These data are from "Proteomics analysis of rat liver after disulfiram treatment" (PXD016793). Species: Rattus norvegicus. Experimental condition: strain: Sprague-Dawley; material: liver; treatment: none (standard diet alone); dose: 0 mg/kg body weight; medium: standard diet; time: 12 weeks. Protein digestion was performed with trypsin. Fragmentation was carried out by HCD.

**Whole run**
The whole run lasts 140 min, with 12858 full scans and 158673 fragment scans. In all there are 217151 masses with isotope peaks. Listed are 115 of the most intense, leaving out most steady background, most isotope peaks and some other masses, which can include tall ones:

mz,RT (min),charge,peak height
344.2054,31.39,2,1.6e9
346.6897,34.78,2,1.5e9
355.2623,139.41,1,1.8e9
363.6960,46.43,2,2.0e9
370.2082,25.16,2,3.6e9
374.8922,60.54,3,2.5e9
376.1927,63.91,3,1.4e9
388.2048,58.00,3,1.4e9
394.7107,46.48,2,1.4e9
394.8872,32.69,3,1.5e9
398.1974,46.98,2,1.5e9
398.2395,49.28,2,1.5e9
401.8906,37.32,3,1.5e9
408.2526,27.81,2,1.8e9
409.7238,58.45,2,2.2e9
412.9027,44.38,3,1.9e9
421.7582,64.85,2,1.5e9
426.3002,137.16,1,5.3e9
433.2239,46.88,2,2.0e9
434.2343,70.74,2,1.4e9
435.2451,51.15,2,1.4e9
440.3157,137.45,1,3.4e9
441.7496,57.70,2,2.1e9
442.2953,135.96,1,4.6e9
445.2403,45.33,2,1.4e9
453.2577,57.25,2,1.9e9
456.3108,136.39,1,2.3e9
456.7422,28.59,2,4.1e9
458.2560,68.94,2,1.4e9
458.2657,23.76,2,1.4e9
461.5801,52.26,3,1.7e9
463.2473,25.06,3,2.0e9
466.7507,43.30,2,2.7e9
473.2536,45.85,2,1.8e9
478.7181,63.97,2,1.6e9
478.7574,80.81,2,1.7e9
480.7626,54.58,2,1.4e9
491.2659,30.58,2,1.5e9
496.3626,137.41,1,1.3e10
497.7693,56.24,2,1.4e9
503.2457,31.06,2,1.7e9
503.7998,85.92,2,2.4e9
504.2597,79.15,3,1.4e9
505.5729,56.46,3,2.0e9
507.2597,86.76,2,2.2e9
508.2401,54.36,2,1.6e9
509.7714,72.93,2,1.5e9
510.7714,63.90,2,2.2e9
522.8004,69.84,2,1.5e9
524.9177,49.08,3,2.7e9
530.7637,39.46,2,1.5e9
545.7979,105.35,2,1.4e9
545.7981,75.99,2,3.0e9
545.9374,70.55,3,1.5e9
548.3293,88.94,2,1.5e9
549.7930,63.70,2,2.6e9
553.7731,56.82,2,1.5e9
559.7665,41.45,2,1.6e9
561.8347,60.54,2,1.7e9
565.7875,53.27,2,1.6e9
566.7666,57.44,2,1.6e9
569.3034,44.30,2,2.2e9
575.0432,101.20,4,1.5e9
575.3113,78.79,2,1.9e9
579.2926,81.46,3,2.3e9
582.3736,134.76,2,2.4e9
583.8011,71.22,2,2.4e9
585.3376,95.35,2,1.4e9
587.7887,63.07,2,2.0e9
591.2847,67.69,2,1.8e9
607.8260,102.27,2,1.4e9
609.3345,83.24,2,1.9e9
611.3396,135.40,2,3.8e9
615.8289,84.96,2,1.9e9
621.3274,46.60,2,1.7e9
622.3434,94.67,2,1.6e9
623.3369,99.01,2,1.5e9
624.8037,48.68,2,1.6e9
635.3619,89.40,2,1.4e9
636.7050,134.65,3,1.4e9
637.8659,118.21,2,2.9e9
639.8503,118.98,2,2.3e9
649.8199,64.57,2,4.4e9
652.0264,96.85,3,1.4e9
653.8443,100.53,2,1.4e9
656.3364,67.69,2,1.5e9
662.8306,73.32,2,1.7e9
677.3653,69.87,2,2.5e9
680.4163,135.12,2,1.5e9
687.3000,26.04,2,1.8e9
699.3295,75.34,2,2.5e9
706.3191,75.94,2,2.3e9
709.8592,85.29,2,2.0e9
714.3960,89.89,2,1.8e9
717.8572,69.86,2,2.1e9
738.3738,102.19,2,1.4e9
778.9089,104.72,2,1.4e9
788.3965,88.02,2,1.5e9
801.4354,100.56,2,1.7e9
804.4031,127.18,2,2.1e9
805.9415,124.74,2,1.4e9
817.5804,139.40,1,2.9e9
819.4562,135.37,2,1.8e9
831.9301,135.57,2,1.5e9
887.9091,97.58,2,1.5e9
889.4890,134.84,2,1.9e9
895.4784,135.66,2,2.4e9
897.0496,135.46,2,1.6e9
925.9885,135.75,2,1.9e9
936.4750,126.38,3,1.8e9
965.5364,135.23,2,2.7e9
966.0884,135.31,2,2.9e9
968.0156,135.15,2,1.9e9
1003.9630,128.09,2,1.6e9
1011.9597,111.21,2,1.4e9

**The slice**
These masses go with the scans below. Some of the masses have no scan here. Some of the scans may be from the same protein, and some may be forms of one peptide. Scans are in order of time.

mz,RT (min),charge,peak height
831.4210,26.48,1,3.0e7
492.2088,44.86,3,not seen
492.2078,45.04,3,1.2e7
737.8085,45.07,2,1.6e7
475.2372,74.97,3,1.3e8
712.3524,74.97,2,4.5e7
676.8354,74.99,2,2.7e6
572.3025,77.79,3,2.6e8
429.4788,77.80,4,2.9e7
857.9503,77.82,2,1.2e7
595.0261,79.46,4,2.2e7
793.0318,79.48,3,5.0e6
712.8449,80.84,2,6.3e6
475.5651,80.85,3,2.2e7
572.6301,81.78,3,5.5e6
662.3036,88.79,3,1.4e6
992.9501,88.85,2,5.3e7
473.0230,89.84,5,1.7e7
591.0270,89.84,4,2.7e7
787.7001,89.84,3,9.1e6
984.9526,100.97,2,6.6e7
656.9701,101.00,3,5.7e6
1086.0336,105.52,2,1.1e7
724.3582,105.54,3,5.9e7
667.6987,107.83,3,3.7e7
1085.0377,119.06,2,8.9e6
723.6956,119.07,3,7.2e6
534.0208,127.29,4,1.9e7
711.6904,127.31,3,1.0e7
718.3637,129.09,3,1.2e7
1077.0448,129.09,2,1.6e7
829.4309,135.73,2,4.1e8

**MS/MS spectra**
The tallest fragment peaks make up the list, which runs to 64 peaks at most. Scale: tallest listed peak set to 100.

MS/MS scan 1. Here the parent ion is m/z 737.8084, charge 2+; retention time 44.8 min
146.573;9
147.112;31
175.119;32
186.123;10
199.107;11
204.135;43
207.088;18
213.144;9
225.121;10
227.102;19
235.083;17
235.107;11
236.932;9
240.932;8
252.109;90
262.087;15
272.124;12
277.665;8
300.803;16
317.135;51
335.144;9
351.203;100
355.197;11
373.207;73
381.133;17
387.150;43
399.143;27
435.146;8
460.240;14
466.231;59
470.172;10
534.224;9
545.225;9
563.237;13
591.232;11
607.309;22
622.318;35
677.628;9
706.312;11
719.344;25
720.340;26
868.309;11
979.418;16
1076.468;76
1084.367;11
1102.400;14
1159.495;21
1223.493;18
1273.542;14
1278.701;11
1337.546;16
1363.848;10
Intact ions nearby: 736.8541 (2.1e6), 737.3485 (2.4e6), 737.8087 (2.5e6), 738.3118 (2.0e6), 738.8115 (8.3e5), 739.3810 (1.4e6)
Labelled peaks:
* 147.11 = y1
* 373.21 = y3
* 460.24 = y4
* 607.31 = y5
* 979.42 = y8
* 1076.47 = y9
* 1223.49 = y10
* 1337.55 = y11
* 252.11 = b2
* 399.14 = b3
* 868.31 = b7
* 1102.40 = b9
* 355.20 = y3-18
* 1273.54 = y11-64
* 235.08 = b2-17
* 335.14 = b3-64
* 381.13 = b3-18
* 591.23 = b10-18^2
* 470.17 = int PPC(cam)D
Peptide call: HNM(ox)PPC(cam)DFSPEK
Estimated probability: 99%

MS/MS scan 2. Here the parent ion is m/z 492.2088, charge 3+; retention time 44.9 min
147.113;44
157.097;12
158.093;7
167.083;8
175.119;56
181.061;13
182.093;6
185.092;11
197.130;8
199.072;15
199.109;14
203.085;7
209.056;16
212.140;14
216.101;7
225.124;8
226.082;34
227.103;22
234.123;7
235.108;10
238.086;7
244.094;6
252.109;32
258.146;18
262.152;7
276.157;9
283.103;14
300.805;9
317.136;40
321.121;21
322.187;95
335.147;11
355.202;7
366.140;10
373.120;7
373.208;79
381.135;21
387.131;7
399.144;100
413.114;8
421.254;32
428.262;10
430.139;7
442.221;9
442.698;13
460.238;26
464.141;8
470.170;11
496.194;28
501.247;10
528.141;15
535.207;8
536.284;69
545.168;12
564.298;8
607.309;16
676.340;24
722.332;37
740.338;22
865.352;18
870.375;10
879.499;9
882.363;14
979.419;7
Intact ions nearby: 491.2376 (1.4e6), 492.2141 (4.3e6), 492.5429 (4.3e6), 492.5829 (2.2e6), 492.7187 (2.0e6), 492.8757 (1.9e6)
Same neutral mass as scan 1, at another charge and at about the same time. Recurring here: scan 1's b2, b3, y1, y3, y4, y5 and y8.
Labelled peaks:
* 147.11 = y1
* 276.16 = y2
* 373.21 = y3
* 460.24 = y4
* 607.31 = y5
* 722.33 = y6
* 882.36 = y7
* 979.42 = y8
* 252.11 = b2
* 399.14 = b3
* 496.19 = b4
* 258.15 = y2-18
* 355.20 = y3-18
* 335.15 = b3-64
* 381.14 = b3-18
* 373.12 = int PC(cam)D
* 470.17 = int PPC(cam)D
Peptide call: HNM(ox)PPC(cam)DFSPEK
Estimated probability: 99%

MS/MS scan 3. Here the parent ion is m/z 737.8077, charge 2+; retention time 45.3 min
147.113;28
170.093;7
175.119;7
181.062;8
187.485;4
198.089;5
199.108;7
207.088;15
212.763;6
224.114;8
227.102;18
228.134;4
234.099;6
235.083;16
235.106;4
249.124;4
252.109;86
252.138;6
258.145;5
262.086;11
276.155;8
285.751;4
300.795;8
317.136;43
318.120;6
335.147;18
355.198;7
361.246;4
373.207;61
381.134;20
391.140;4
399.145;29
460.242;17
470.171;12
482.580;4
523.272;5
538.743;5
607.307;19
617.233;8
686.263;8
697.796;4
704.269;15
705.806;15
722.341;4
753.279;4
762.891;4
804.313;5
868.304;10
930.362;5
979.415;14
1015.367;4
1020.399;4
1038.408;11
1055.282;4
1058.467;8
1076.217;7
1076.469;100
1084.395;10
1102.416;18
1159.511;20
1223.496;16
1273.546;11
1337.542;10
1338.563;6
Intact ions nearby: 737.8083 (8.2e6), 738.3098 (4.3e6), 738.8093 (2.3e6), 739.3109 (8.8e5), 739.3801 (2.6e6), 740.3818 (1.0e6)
The same precursor as scan 1. Recurring here: that scan's y1, y3, y4, y5, y8, y9, y10 and y11.
Labelled peaks:
* 147.11 = y1
* 276.16 = y2
* 373.21 = y3
* 460.24 = y4
* 607.31 = y5
* 722.34 = y6
* 979.42 = y8
* 1076.47 = y9
* 538.74 = y9^2
* 1223.50 = y10
* 1337.54 = y11
* 252.11 = b2
* 399.15 = b3
* 753.28 = b6
* 868.30 = b7
* 1015.37 = b8
* 1102.42 = b9
* 258.15 = y2-18
* 355.20 = y3-18
* 1058.47 = y9-18
* 1159.51 = y10-64
* 1273.55 = y11-64
* 234.10 = b2-18
* 235.08 = b2-17
* 335.15 = b3-64
* 381.13 = b3-18
* 804.31 = b7-64
* 1038.41 = b9-64
* 1084.40 = b9-18
* 224.11 = a2
* 705.81 = prec-64^2
* 199.11 = int PE-28
* 227.10 = int PE
* 235.11 = int FS
* 262.09 = int NM(ox)
* 470.17 = int PPC(cam)D
* 617.23 = int PPC(cam)DF
* 704.27 = int PPC(cam)DFS
Peptide call: HNM(ox)PPC(cam)DFSPEK
Estimated probability: 99%

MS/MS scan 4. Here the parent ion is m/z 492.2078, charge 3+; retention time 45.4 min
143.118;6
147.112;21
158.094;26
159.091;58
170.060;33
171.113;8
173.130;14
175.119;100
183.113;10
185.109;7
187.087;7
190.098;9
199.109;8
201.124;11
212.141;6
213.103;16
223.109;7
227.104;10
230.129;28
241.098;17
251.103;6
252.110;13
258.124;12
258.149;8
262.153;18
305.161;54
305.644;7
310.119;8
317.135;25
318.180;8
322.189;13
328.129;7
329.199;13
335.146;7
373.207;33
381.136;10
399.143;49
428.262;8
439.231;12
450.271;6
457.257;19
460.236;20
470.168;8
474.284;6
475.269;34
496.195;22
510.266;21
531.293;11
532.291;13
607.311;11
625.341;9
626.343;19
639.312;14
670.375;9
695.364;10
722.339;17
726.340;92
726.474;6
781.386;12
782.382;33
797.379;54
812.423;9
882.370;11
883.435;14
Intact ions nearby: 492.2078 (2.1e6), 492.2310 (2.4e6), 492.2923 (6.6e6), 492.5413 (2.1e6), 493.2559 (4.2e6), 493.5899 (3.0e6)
The same neutral mass as scan 1, in a different charge state. Recurring here: that scan's b2, b3, y1, y3, y4 and y5.
Labelled peaks:
* 147.11 = y1
* 373.21 = y3
* 460.24 = y4
* 607.31 = y5
* 722.34 = y6
* 882.37 = y7
* 252.11 = b2
* 399.14 = b3
* 496.20 = b4
* 258.15 = y2-18
* 335.15 = b3-64
* 381.14 = b3-18
Peptide call: HNM(ox)PPC(cam)DFSPEK
Estimated probability: 99%

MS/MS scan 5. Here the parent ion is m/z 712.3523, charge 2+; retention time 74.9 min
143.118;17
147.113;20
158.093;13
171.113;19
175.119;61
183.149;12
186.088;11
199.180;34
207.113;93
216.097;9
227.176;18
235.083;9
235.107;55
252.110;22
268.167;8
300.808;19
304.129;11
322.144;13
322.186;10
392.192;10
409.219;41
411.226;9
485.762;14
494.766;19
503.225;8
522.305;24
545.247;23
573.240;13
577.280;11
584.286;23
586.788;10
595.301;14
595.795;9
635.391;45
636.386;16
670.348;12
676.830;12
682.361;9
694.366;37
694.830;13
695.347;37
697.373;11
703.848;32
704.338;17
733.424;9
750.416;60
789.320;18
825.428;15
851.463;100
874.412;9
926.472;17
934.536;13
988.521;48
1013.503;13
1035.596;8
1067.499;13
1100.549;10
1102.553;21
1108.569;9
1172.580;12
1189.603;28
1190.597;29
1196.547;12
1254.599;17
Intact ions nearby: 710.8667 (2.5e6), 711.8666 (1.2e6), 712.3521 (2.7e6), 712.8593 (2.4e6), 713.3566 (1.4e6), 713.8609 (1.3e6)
Labelled peaks:
* 175.12 = y1
* 322.19 = y2
* 409.22 = y3
* 522.31 = y4
* 635.39 = y5
* 750.42 = y6
* 851.46 = y7
* 988.52 = y8
* 494.77 = y8^2
* 1102.55 = y9
* 1189.60 = y10
* 595.30 = y10^2
* 676.83 = y11^2
* 235.11 = b2
* 322.14 = b3
* 573.24 = b5
* 789.32 = b7
* 158.09 = y1-17
* 392.19 = y3-17
* 485.76 = y8-18^2
* 1172.58 = y10-17
* 586.79 = y10-17^2
* 304.13 = b3-18
* 207.11 = a2
* 545.25 = a5
* 703.85 = prec-17^2
* 199.18 = int II-28
* 227.18 = int II
* 252.11 = int NH
* 1190.60 = y10+i
Peptide call: AYSNHTDIISFR
Estimated probability: 99%

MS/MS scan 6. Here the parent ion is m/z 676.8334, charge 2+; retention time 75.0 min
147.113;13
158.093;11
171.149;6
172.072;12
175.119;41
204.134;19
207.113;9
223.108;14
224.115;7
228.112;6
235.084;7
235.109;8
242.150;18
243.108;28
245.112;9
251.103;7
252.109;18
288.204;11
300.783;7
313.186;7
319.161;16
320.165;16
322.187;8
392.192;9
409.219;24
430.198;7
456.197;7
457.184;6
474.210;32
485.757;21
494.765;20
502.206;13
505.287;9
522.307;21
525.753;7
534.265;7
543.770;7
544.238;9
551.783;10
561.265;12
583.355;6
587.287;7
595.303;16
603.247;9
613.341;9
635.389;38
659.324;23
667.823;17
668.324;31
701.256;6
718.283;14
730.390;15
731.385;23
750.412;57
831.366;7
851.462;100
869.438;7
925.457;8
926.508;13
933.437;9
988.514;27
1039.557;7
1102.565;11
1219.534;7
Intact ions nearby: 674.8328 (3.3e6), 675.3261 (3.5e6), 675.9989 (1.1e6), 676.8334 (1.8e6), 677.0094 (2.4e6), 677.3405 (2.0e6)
Relative to scan 5, the neutral mass is about 71.04 Da lighter. The two peak together, so the shorter may have broken off the longer in the ion source. Shared peaks include scan 5's y4, y5, y6, y7, y8, y8^2, y9 and y10^2. Shifted by that mass: scan 5's b3 to 251.10 (b2 here), b5 to 502.21 (b4 here), b7 to 718.28 (b6 here).
Labelled peaks:
* 175.12 = y1
* 322.19 = y2
* 409.22 = y3
* 522.31 = y4
* 635.39 = y5
* 750.41 = y6
* 851.46 = y7
* 988.51 = y8
* 494.77 = y8^2
* 1102.57 = y9
* 551.78 = y9^2
* 595.30 = y10^2
* 251.10 = b2
* 502.21 = b4
* 603.25 = b5
* 718.28 = b6
* 831.37 = b7
* 158.09 = y1-17
* 392.19 = y3-17
* 485.76 = y8-18^2
* 701.26 = b6-17
* 223.11 = a2
* 474.21 = a4
* 667.82 = prec-18^2
* 668.32 = prec-17^2
* 207.11 = int SF-28
* 224.12 = int NH-28
* 235.11 = int SF
* 252.11 = int NH
Peptide call: YSNHTDIISFR
Estimated probability: 99%

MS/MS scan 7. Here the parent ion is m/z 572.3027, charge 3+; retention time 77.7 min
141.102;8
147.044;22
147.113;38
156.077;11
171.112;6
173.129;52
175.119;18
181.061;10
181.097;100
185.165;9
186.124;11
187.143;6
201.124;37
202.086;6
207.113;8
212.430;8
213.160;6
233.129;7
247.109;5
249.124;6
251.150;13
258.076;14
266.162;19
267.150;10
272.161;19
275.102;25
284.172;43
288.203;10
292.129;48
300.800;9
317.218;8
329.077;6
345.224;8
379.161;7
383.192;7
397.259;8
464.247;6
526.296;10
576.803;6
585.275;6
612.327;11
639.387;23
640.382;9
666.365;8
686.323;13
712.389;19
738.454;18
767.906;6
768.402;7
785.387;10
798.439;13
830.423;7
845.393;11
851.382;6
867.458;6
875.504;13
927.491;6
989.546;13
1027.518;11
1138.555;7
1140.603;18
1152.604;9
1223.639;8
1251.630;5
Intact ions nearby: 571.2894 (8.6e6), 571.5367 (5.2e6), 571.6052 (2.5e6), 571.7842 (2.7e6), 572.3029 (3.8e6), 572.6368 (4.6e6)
Labelled peaks:
* 147.11 = y1
* 284.17 = y2
* 397.26 = y3
* 526.30 = y4
* 639.39 = y5
* 738.45 = y6
* 875.50 = y7
* 989.55 = y8
* 1152.60 = y9
* 576.80 = y9^2
* 1223.64 = y10
* 612.33 = y10^2
* 712.39 = y12^2
* 292.13 = b2
* 379.16 = b3
* 266.16 = y2-18
* 267.15 = y2-17
* 767.91 = y13-17^2
* 275.10 = b2-17
* 272.16 = int SLA
* 768.40 = y13-17^2+i
Peptide call: YQSLAYNHVLEIHK
Estimated probability: 99%

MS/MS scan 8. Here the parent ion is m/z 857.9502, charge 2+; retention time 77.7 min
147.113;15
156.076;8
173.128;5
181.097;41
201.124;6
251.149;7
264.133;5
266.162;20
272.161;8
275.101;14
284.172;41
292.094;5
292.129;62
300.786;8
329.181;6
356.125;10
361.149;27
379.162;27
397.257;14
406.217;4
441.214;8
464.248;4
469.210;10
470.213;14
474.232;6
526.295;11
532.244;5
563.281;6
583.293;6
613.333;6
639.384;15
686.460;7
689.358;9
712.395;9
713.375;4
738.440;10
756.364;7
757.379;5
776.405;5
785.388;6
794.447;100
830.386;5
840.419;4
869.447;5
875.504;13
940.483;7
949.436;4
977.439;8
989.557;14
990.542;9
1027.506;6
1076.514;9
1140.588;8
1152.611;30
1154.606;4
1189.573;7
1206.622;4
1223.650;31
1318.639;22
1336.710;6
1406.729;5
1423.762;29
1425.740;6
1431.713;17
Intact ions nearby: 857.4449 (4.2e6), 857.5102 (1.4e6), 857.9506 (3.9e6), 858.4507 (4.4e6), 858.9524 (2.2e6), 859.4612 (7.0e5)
Same neutral mass as scan 7, in a different charge state and at about the same time. Shared peaks include that scan's y4, y5, y6, y7, y8, y9, y10 and y12^2.
Labelled peaks:
* 147.11 = y1
* 284.17 = y2
* 397.26 = y3
* 526.30 = y4
* 639.38 = y5
* 738.44 = y6
* 875.50 = y7
* 989.56 = y8
* 1152.61 = y9
* 1223.65 = y10
* 1423.76 = y12
* 712.40 = y12^2
* 776.41 = y13^2
* 292.13 = b2
* 379.16 = b3
* 563.28 = b5
* 977.44 = b8
* 1076.51 = b9
* 1318.64 = b11
* 1431.71 = b12
* 266.16 = y2-18
* 1206.62 = y10-17
* 1406.73 = y12-17
* 275.10 = b2-17
* 361.15 = b3-18
* 474.23 = b4-18
* 264.13 = a2
* 173.13 = int SL-28
* 201.12 = int SL
* 251.15 = int IH
* 272.16 = int SLA
* 329.18 = int QSL
Peptide call: YQSLAYNHVLEIHK
Estimated probability: 99%

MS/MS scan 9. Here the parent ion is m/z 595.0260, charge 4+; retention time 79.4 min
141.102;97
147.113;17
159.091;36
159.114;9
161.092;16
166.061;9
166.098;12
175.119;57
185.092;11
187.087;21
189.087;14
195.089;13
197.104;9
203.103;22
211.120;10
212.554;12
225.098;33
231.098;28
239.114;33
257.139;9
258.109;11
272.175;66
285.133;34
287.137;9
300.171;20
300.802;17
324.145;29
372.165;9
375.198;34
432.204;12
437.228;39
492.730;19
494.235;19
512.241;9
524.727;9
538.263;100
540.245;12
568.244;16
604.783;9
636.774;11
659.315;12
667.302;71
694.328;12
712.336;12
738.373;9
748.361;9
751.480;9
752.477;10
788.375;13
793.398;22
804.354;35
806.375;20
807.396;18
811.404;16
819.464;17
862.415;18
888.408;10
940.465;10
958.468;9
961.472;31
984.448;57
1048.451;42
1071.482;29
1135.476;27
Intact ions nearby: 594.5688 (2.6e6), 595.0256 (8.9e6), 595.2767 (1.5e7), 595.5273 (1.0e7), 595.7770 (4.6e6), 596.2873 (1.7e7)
Labelled peaks:
* 175.12 = y1
* 375.20 = y3
* 538.26 = y4
* 667.30 = y5
* 804.35 = y6
* 1048.45 = y8
* 524.73 = y8^2
* 1135.48 = y9
* 568.24 = y9^2
* 636.77 = y10^2
* 300.17 = b2
* 437.23 = b3
* 712.34 = b6
* 811.40 = b7
* 958.47 = b8
* 287.14 = y2-17
* 984.45 = y8-64
* 492.73 = y8-64^2
* 1071.48 = y9-64
* 694.33 = b6-18
* 793.40 = b7-18
* 940.47 = b8-18
* 272.18 = a2
* 161.09 = int TS-28
* 185.09 = int SP
* 189.09 = int TS
* 197.10 = int HS-28
* 211.12 = int HT-28
* 225.10 = int HS
* 239.11 = int HT
* 257.14 = int FH-28
* 285.13 = int FH
* 324.15 = int WH
* 372.17 = int FHS
* 432.20 = int FFH
* 159.09 = imm W
Peptide call: LWHTSSVFFHSPM(ox)HEYAER
Estimated probability: 99%

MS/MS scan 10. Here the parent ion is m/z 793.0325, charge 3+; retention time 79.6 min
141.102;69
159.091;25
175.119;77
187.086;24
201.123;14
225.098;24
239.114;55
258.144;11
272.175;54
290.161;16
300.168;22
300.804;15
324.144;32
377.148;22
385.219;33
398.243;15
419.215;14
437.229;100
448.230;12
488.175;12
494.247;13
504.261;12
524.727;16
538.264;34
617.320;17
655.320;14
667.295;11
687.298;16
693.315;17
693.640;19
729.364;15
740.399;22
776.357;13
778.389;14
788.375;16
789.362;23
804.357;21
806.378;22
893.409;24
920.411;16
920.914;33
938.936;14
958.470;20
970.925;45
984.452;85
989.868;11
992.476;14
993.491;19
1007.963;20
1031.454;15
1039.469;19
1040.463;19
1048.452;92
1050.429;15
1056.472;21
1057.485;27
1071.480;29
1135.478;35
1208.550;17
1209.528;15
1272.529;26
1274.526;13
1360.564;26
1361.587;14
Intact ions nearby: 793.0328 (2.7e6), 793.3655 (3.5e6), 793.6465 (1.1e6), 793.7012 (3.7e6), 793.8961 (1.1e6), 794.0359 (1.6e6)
Same neutral mass as scan 9, at another charge and at about the same time. Recurring here: that scan's b8, y1, y4, y5, y6, y8, y8^2 and y9.
Labelled peaks:
* 175.12 = y1
* 538.26 = y4
* 667.30 = y5
* 804.36 = y6
* 1048.45 = y8
* 524.73 = y8^2
* 1135.48 = y9
* 1272.53 = y10
* 970.93 = y16^2
* 1039.47 = y17^2
* 300.17 = b2
* 437.23 = b3
* 958.47 = b8
* 920.41 = b15^2
* 984.45 = y8-64
* 1071.48 = y9-64
* 419.22 = b3-18
* 272.18 = a2
* 159.09 = imm W
* 920.91 = b15^2+i
Peptide call: LWHTSSVFFHSPM(ox)HEYAER
Estimated probability: 99%

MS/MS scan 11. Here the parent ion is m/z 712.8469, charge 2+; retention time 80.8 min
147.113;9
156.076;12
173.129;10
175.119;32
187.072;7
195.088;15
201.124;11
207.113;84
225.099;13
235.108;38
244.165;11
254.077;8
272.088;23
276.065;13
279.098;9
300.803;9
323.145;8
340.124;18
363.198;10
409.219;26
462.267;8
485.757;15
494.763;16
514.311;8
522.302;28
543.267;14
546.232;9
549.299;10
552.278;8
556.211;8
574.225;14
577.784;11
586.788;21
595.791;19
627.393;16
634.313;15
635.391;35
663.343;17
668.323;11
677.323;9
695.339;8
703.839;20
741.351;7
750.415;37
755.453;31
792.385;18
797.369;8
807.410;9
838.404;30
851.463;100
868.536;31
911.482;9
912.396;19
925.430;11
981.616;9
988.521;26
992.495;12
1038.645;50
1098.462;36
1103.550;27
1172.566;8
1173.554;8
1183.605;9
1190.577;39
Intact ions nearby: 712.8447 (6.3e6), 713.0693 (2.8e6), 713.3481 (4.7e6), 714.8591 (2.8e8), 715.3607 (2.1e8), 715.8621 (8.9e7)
Against scan 5, the neutral mass is about 0.99 Da heavier. Recurring here: scan 5's y1, y3, y4, y5, y6, y7, y8 and y8^2. Moved by the same mass, divided by the ion's charge: that scan's b5 to 574.23, y9 to 1103.55, y10 to 1190.58, y10^2 to 595.79, y11^2 to 677.32.
Labelled peaks:
* 175.12 = y1
* 409.22 = y3
* 522.30 = y4
* 635.39 = y5
* 750.42 = y6
* 851.46 = y7
* 988.52 = y8
* 494.76 = y8^2
* 1103.55 = y9
* 552.28 = y9^2
* 1190.58 = y10
* 595.79 = y10^2
* 677.32 = y11^2
* 235.11 = b2
* 574.23 = b5
* 485.76 = y8-18^2
* 543.27 = y9-18^2
* 1172.57 = y10-18
* 1173.55 = y10-17
* 586.79 = y10-18^2
* 668.32 = y11-18^2
* 556.21 = b5-18
* 207.11 = a2
* 546.23 = a5
* 703.84 = prec-18^2
* 173.13 = int IS-28
* 201.12 = int IS
* 340.12 = int SN(deam)H
Peptide call: AYSN(deam)HTDIISFR
Estimated probability: 99%

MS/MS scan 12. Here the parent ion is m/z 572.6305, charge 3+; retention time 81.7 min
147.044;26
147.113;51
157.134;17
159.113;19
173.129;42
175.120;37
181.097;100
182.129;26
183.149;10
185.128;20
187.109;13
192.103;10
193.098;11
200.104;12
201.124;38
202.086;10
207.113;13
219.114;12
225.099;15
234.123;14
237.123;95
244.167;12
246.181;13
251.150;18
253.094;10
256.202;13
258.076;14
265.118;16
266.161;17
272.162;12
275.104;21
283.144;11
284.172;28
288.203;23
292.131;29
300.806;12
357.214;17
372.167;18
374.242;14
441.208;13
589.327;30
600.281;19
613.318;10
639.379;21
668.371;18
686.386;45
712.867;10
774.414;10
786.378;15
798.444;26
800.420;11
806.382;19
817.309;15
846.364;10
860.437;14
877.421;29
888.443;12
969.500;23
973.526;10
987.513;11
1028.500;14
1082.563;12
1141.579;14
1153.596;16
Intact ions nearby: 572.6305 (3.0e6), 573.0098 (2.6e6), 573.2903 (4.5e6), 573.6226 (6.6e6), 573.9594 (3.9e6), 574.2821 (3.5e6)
Relative to scan 7, this peptide measures about 0.98 Da heavier. The peaks in common include scan 7's b2, y1, y2 and y5. Shifted by that mass, divided by the ion's charge: that scan's y9 to 1153.60, y12^2 to 712.87.
Labelled peaks:
* 147.11 = y1
* 284.17 = y2
* 639.38 = y5
* 1153.60 = y9
* 712.87 = y12^2
* 292.13 = b2
* 266.16 = y2-18
* 973.53 = y8-17
* 275.10 = b2-17
Peptide call: YQSLAYN(deam)HVLEIHK
Estimated probability: 55%

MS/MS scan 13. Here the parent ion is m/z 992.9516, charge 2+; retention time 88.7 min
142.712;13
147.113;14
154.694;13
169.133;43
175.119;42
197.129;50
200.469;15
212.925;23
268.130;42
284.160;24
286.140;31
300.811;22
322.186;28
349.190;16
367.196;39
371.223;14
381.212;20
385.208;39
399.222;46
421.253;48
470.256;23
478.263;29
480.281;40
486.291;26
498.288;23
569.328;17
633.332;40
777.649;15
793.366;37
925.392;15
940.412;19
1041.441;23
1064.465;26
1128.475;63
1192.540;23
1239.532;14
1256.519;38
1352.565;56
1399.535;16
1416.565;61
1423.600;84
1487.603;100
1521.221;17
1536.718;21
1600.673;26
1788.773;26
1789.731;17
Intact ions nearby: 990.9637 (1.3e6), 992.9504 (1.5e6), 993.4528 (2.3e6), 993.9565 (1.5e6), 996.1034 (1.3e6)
Labelled peaks:
* 175.12 = y1
* 322.19 = y2
* 421.25 = y3
* 633.33 = y5
* 793.37 = y6
* 940.41 = y7
* 1041.44 = y8
* 1128.48 = y9
* 1256.52 = y10
* 1416.57 = y11
* 1487.60 = y12
* 1600.67 = y13
* 1788.77 = y15
* 197.13 = b2
* 284.16 = b3
* 385.21 = b4
* 498.29 = b5
* 569.33 = b6
* 1192.54 = b11
* 1352.57 = b12
* 1239.53 = y10-17
* 1399.54 = y11-17
* 1423.60 = y12-64
* 367.20 = b4-18
* 480.28 = b5-18
* 169.13 = a2
* 268.13 = int PST-18
* 286.14 = int PST
* 399.22 = int PSTI
* 470.26 = int PSTIA
Peptide call: VPSTIAC(cam)QSTM(ox)C(cam)PDVFR
Estimated probability: 99%

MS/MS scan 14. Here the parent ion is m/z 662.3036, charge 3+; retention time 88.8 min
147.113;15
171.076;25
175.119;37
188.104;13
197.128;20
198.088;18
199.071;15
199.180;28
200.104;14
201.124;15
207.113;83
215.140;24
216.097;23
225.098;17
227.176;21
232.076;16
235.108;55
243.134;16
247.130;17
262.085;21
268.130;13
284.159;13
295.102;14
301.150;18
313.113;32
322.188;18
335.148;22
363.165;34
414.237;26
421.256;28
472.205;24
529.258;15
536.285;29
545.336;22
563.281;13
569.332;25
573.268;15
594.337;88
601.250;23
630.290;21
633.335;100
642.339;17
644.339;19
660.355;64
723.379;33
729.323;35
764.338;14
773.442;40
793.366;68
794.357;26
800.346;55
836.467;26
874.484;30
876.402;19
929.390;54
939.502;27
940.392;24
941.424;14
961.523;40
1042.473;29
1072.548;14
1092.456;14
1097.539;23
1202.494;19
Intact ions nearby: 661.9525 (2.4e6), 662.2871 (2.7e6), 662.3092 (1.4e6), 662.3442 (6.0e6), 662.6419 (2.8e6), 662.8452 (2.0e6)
The same neutral mass as scan 13, in a different charge state and at about the same time. Shared peaks include scan 13's b2, b3, b6, y1, y2, y3, y5 and y6.
Labelled peaks:
* 175.12 = y1
* 322.19 = y2
* 421.26 = y3
* 536.29 = y4
* 633.34 = y5
* 793.37 = y6
* 197.13 = b2
* 284.16 = b3
* 569.33 = b6
* 876.40 = y7-64
* 630.29 = int PSTIAC(cam)
Peptide call: VPSTIAC(cam)QSTM(ox)C(cam)PDVFR
Estimated probability: 99%

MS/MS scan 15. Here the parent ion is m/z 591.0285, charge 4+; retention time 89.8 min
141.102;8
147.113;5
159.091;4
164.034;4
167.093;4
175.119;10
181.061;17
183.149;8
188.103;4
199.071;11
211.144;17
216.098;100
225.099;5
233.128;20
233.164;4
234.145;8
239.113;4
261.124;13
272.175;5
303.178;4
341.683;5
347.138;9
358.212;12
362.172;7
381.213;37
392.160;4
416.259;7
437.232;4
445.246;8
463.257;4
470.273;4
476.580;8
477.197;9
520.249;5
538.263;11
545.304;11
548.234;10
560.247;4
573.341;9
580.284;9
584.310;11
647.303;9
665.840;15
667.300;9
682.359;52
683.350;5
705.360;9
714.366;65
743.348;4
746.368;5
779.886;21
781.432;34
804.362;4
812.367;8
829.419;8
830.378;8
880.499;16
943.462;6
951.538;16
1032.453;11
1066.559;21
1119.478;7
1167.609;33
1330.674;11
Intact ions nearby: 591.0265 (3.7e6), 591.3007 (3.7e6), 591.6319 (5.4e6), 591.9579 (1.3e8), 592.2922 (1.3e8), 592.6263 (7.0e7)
Compared with scan 9, the neutral mass is about 15.99 Da lighter. Shared peaks include that scan's b3, y1, y4, y5 and y6. Moved by the same mass, divided by the ion's charge: that scan's y8 to 1032.45, y9 to 1119.48, y9^2 to 560.25.
Labelled peaks:
* 175.12 = y1
* 188.10 = y3^2
* 538.26 = y4
* 667.30 = y5
* 804.36 = y6
* 1032.45 = y8
* 1119.48 = y9
* 560.25 = y9^2
* 437.23 = b3
* 520.25 = y4-18
* 261.12 = y4-17^2
* 272.18 = a2
* 159.09 = imm W
Peptide call: LWHTSSVFFHSPMHEYAER
Estimated probability: 90%
Probably co-isolated: SQMPYTDAVVHEIQR, 3+, precursor 591.96. Ions: b2 216.10, y2 303.18, b3 347.14, y3 416.26, y4 545.30, y5 682.36, y6 781.43, y7 880.50, y8 951.54, y9 1066.56, y10 1167.61, y11 1330.67

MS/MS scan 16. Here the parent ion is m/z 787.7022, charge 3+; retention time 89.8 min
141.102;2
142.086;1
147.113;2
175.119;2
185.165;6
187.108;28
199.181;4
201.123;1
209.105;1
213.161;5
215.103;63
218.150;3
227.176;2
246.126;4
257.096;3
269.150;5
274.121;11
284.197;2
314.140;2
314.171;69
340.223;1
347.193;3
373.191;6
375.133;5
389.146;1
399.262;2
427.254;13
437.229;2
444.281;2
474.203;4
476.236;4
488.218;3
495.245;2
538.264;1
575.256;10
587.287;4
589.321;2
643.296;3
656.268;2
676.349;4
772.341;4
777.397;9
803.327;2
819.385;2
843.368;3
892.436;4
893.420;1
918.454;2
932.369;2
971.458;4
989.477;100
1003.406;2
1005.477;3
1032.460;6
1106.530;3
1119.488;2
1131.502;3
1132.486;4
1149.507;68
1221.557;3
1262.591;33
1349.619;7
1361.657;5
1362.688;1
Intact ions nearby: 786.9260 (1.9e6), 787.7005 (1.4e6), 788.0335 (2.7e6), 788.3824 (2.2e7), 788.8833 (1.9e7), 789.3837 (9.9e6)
Same neutral mass as scan 15, at another charge and at about the same time. The peaks in common include scan 15's b3, y1, y4, y8 and y9.
Labelled peaks:
* 175.12 = y1
* 538.26 = y4
* 1032.46 = y8
* 1119.49 = y9
* 437.23 = b3
Peptide call: LWHTSSVFFHSPMHEYAER
Estimated probability: 90%
Probably co-isolated: DVVIC(cam)PDTSLEEAK, 2+, precursor 788.38. Ions: y1 147.11, b2 215.10, y2 218.15, b3 314.17, y3 347.19, b4 427.25, y4 476.24, b5 587.29, y5 589.32, y6 676.35, y7 777.40, y9 989.48, y10 1149.51, y11 1262.59, y12 1361.66

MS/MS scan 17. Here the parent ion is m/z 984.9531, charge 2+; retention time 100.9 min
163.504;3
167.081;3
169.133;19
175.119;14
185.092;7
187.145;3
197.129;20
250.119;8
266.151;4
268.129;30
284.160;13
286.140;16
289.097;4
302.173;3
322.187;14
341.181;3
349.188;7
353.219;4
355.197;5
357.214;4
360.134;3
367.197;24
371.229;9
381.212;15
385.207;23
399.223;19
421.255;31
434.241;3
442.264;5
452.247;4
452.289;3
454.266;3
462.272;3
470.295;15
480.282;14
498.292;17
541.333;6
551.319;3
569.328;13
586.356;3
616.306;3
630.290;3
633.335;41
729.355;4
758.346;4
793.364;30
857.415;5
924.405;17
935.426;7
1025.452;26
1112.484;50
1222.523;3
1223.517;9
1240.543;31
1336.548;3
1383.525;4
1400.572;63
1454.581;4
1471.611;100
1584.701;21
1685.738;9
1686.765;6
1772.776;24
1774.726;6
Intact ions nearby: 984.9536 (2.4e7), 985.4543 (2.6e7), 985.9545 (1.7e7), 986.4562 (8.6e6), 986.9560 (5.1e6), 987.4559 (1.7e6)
Against scan 13, this peptide measures about 16.00 Da lighter. Recurring here: scan 13's b4, b5, b6, y1, y2, y3, y5 and y6. Shifted by that mass: scan 13's y7 to 924.41, y8 to 1025.45, y9 to 1112.48, y10 to 1240.54, y11 to 1400.57.
Labelled peaks:
* 175.12 = y1
* 322.19 = y2
* 421.26 = y3
* 633.34 = y5
* 793.36 = y6
* 924.41 = y7
* 1025.45 = y8
* 1112.48 = y9
* 1240.54 = y10
* 1400.57 = y11
* 1471.61 = y12
* 1584.70 = y13
* 1685.74 = y14
* 1772.78 = y15
* 935.43 = y16^2
* 197.13 = b2
* 284.16 = b3
* 385.21 = b4
* 498.29 = b5
* 569.33 = b6
* 729.36 = b7
* 857.42 = b8
* 616.31 = y5-17
* 1222.52 = y10-18
* 1223.52 = y10-17
* 1454.58 = y12-17
* 266.15 = b3-18
* 367.20 = b4-18
* 480.28 = b5-18
* 551.32 = b6-18
* 169.13 = a2
* 357.21 = a4
* 470.30 = a5
* 541.33 = a6
* 167.08 = int PS-18
* 185.09 = int PS
* 268.13 = int PST-18
* 286.14 = int PST
* 289.10 = int C(cam)Q
* 302.17 = int STI
* 360.13 = int AC(cam)Q
* 399.22 = int PSTI
* 630.29 = int PSTIAC(cam)
Peptide call: VPSTIAC(cam)QSTMC(cam)PDVFR
Estimated probability: 99%

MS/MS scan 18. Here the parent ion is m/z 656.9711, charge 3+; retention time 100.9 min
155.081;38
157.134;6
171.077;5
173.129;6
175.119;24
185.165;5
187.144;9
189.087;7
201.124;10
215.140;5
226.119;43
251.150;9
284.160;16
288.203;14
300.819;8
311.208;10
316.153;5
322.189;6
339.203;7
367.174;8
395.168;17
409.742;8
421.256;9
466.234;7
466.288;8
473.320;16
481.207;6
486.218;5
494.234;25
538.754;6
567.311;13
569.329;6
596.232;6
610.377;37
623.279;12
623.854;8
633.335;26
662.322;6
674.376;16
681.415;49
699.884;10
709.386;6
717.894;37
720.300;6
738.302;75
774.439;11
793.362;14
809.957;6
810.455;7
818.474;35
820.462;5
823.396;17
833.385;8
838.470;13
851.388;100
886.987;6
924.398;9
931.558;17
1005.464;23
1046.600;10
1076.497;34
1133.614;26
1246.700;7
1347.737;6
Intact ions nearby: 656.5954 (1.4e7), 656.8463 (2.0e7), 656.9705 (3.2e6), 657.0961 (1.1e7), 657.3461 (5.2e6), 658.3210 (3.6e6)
The same neutral mass as scan 17, in a different charge state and at about the same time. Shared peaks include scan 17's b3, b6, y1, y2, y3, y5, y6 and y7.
Labelled peaks:
* 175.12 = y1
* 322.19 = y2
* 421.26 = y3
* 633.34 = y5
* 793.36 = y6
* 924.40 = y7
* 284.16 = b3
* 569.33 = b6
Peptide call: VPSTIAC(cam)QSTMC(cam)PDVFR
Estimated probability: 90%

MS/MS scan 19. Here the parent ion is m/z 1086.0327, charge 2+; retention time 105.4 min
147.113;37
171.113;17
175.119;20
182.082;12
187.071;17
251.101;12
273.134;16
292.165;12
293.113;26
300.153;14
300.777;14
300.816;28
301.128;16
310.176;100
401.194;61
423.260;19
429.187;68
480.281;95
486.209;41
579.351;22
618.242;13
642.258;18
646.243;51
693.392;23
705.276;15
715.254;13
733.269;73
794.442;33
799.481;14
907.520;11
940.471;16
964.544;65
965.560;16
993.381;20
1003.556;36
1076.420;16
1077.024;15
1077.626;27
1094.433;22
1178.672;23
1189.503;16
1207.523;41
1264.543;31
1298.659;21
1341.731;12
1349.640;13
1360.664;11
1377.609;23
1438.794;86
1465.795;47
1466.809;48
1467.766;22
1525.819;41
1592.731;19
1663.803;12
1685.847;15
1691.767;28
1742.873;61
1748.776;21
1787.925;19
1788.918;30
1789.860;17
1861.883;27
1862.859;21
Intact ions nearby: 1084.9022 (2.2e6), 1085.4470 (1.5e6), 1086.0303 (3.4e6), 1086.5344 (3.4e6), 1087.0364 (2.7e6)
Labelled peaks:
* 147.11 = y1
* 310.18 = y2
* 423.26 = y3
* 480.28 = y4
* 579.35 = y5
* 693.39 = y6
* 794.44 = y7
* 907.52 = y8
* 964.54 = y9
* 1077.63 = y10
* 1178.67 = y11
* 1341.73 = y12
* 1438.79 = y13
* 1525.82 = y14
* 1685.85 = y15
* 1742.87 = y16
* 940.47 = y17^2
* 429.19 = b4
* 486.21 = b5
* 646.24 = b6
* 733.27 = b7
* 993.38 = b9
* 1094.43 = b10
* 1207.52 = b11
* 1264.54 = b12
* 1377.61 = b13
* 1592.73 = b15
* 1691.77 = b16
* 1748.78 = b17
* 1861.88 = b18
* 292.17 = y2-18
* 715.25 = b7-18
* 1076.42 = b10-18
* 1189.50 = b11-18
* 401.19 = a4
* 618.24 = a6
* 705.28 = a7
* 1077.02 = prec-18^2
* 171.11 = int LG
* 273.13 = int YH-28
* 301.13 = int YH
Peptide call: GAYHGC(cam)SPYTLGLTNVGIYK
Estimated probability: 99%

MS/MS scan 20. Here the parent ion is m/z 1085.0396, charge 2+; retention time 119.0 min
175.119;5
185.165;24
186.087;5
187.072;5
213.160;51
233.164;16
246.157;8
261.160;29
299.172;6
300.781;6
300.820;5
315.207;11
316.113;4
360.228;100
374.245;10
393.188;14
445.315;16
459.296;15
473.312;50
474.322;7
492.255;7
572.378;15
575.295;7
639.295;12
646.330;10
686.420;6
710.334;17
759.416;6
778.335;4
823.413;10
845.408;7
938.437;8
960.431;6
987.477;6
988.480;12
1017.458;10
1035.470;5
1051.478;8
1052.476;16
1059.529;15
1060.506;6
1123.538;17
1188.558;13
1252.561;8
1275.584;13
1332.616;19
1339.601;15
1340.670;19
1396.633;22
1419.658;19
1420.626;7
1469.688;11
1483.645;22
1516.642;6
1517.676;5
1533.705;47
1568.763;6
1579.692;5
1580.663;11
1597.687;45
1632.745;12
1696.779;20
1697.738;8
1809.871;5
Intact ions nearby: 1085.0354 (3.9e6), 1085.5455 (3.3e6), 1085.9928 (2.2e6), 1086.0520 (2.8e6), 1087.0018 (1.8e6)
Labelled peaks:
* 175.12 = y1
* 246.16 = y2
* 393.19 = y3
* 492.26 = y4
* 639.30 = y5
* 710.33 = y6
* 823.41 = y7
* 938.44 = y8
* 1052.48 = y9
* 1123.54 = y10
* 1252.56 = y11
* 1339.60 = y12
* 1396.63 = y13
* 1483.65 = y14
* 1597.69 = y15
* 1696.78 = y16
* 1809.87 = y17
* 213.16 = b2
* 360.23 = b3
* 473.31 = b4
* 572.38 = b5
* 686.42 = b6
* 575.30 = y5-64
* 646.33 = y6-64
* 759.42 = y7-64
* 1035.47 = y9-17
* 1059.53 = y10-64
* 1332.62 = y13-64
* 1419.66 = y14-64
* 1533.71 = y15-64
* 1579.69 = y15-18
* 1580.66 = y15-17
* 185.17 = a2
* 445.32 = a4
* 186.09 = int AN
* 233.16 = int IF-28
* 261.16 = int IF
* 374.25 = int IFL
Peptide call: VIFLVNSGSEANDLAM(ox)VM(ox)AR
Estimated probability: 99%

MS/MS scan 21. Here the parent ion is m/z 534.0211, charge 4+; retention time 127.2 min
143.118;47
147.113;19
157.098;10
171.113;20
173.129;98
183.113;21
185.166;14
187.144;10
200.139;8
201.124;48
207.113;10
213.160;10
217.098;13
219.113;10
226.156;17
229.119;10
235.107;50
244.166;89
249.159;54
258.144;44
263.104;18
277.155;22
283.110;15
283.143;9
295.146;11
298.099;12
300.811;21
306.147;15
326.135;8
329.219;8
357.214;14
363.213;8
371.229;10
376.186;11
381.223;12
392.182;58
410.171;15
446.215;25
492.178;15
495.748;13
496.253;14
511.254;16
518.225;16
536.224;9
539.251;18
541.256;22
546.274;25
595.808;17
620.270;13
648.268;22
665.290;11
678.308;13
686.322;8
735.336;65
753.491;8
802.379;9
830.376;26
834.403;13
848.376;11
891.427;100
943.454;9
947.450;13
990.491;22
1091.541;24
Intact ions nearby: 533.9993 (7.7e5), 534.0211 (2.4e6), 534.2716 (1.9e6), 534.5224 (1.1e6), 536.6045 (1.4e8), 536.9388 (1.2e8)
Labelled peaks:
* 147.11 = y1
* 244.17 = y2
* 381.22 = y3
* 541.26 = y4
* 678.31 = y5
* 735.34 = y6
* 834.40 = y7
* 891.43 = y8
* 446.22 = y8^2
* 990.49 = y9
* 495.75 = y9^2
* 1091.54 = y10
* 546.27 = y10^2
* 595.81 = y11^2
* 277.16 = b2
* 392.18 = b3
* 539.25 = b4
* 686.32 = b5
* 830.38 = b7
* 943.45 = b8
* 226.16 = y2-18
* 363.21 = y3-18
* 249.16 = a2
* 511.25 = a4
* 802.38 = a7
* 143.12 = int GI-28
* 157.10 = int VG
* 171.11 = int GI
* 173.13 = int VT-28
* 183.11 = int VT-18
* 185.17 = int IV-28
* 201.12 = int VT
* 207.11 = int FS-28
* 213.16 = int IV
* 217.10 = int FS-18
* 229.12 = int LD
* 235.11 = int FS
* 258.14 = int SGI
* 263.10 = int DF
* 295.15 = int FF
* 298.10 = int HC(cam)
* 357.21 = int SGIV
* 371.23 = int GIVT
* 376.19 = int LDF
* 410.17 = int DFF
* 492.18 = int GHC(cam)H
* 496.25 = y9^2+i
Peptide call: YLDFFSGIVTVGVGHC(cam)HPK
Estimated probability: 99%

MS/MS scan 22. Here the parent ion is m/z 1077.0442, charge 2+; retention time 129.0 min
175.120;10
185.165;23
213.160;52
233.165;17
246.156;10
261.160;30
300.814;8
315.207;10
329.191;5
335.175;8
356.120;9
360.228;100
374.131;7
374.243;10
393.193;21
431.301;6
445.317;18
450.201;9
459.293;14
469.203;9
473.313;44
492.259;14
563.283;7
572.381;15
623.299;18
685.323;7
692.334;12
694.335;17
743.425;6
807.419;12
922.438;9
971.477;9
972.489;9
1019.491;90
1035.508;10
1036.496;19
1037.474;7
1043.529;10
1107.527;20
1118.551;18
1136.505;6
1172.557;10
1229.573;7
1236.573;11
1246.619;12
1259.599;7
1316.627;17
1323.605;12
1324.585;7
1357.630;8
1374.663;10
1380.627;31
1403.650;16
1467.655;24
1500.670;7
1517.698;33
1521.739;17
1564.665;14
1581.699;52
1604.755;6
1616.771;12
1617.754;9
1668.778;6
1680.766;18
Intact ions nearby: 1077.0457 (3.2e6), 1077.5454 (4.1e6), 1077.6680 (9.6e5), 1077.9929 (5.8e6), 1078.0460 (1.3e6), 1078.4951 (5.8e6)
Against scan 20, this peptide measures about 15.99 Da lighter. Recurring here: that scan's b2, b3, b4, b5, y1, y2, y3 and y4. Shifted by that mass: scan 20's y5 to 623.30, y6 to 694.34, y7 to 807.42, y8 to 922.44, y9 to 1036.50.
Labelled peaks:
* 175.12 = y1
* 246.16 = y2
* 393.19 = y3
* 492.26 = y4
* 623.30 = y5
* 694.34 = y6
* 807.42 = y7
* 922.44 = y8
* 1036.50 = y9
* 1107.53 = y10
* 1236.57 = y11
* 1323.61 = y12
* 1380.63 = y13
* 1467.66 = y14
* 1581.70 = y15
* 1680.77 = y16
* 213.16 = b2
* 360.23 = b3
* 473.31 = b4
* 572.38 = b5
* 329.19 = y3-64
* 743.43 = y7-64
* 972.49 = y9-64
* 1043.53 = y10-64
* 1259.60 = y12-64
* 1316.63 = y13-64
* 1403.65 = y14-64
* 1517.70 = y15-64
* 1564.67 = y15-17
* 1616.77 = y16-64
* 185.17 = a2
* 445.32 = a4
* 233.17 = int IF-28
* 261.16 = int IF
* 374.24 = int IFL
Peptide call: VIFLVNSGSEANDLAMVM(ox)AR
Estimated probability: 99%

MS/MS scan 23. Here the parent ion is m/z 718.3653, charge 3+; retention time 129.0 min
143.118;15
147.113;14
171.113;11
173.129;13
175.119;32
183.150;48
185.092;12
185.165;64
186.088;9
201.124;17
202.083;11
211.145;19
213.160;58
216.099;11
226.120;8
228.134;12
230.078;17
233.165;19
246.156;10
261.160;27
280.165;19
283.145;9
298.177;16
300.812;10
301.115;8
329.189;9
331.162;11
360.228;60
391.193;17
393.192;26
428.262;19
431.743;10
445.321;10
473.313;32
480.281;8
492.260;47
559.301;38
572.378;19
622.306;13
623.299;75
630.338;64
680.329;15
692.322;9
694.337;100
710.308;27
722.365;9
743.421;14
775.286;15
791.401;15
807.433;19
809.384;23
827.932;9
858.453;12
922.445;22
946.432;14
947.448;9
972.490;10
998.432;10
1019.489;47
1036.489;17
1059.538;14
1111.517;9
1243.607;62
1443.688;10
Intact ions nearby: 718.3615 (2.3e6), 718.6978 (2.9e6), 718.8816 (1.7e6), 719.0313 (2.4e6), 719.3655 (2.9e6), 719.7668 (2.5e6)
Same neutral mass as scan 22, in a different charge state and at about the same time. Recurring here: that scan's y1, y2, y3, y4, y5, y6, y8 and y9.
Labelled peaks:
* 175.12 = y1
* 246.16 = y2
* 393.19 = y3
* 492.26 = y4
* 623.30 = y5
* 694.34 = y6
* 922.45 = y8
* 1036.49 = y9
* 213.16 = b2
* 360.23 = b3
* 473.31 = b4
* 572.38 = b5
* 428.26 = y4-64
* 559.30 = y5-64
* 630.34 = y6-64
* 743.42 = y7-64
* 858.45 = y8-64
* 972.49 = y9-64
* 185.17 = a2
* 445.32 = a4
* 186.09 = int AN
* 202.08 = int NS
* 230.08 = int ND
* 233.17 = int IF-28
* 261.16 = int IF
* 301.12 = int AND
Peptide call: VIFLVNSGSEANDLAMVM(ox)AR
Estimated probability: 99%

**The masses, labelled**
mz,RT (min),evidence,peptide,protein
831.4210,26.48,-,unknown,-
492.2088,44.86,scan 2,HNM(ox)PPC(cam)DFSPEK,Agxt2
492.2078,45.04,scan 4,HNM(ox)PPC(cam)DFSPEK,Agxt2
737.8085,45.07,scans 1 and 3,HNM(ox)PPC(cam)DFSPEK,Agxt2
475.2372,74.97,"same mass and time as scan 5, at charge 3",AYSNHTDIISFR,Agxt2
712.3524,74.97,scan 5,AYSNHTDIISFR,Agxt2
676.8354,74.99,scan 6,YSNHTDIISFR,Agxt2
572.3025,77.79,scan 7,YQSLAYNHVLEIHK,Agxt2
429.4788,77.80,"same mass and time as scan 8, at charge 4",YQSLAYNHVLEIHK,Agxt2
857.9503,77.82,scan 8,YQSLAYNHVLEIHK,Agxt2
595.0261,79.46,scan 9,LWHTSSVFFHSPM(ox)HEYAER,Agxt2
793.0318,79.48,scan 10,LWHTSSVFFHSPM(ox)HEYAER,Agxt2
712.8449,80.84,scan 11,AYSN(deam)HTDIISFR,Agxt2
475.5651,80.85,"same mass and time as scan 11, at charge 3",AYSN(deam)HTDIISFR,Agxt2
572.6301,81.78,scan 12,YQSLAYN(deam)HVLEIHK (uncertain),"Agxt2, if the peptide is right"
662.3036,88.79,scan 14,VPSTIAC(cam)QSTM(ox)C(cam)PDVFR,Agxt2
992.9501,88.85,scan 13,VPSTIAC(cam)QSTM(ox)C(cam)PDVFR,Agxt2
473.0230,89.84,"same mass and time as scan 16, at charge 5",LWHTSSVFFHSPMHEYAER,Agxt2
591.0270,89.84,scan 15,LWHTSSVFFHSPMHEYAER,Agxt2
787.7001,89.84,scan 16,LWHTSSVFFHSPMHEYAER,Agxt2
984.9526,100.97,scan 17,VPSTIAC(cam)QSTMC(cam)PDVFR,Agxt2
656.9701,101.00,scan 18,VPSTIAC(cam)QSTMC(cam)PDVFR,Agxt2
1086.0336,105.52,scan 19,GAYHGC(cam)SPYTLGLTNVGIYK,Agxt2
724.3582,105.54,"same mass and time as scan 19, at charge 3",GAYHGC(cam)SPYTLGLTNVGIYK,Agxt2
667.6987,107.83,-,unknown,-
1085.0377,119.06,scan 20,VIFLVNSGSEANDLAM(ox)VM(ox)AR,Agxt2
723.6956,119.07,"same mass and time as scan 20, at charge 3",VIFLVNSGSEANDLAM(ox)VM(ox)AR,Agxt2
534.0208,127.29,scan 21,YLDFFSGIVTVGVGHC(cam)HPK,Agxt2
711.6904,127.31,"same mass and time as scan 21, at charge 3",YLDFFSGIVTVGVGHC(cam)HPK,Agxt2
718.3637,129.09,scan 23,VIFLVNSGSEANDLAMVM(ox)AR,Agxt2
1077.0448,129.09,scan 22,VIFLVNSGSEANDLAMVM(ox)AR,Agxt2
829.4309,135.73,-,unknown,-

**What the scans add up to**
- Scans 1, 2, 3, 4, 5, 6, 7, 8, 9, 10, 11, 13, 14, 15, 16, 17, 18, 19, 20, 21, 22 and 23: 9 peptides of Alanine--glyoxylate aminotransferase 2, mitochondrial (Agxt2, Q64565). These scans cover residues 44-69, 102-120, 132-150, 161-212 and 215-231 of its 512 residues. Scan 12 may belong here too.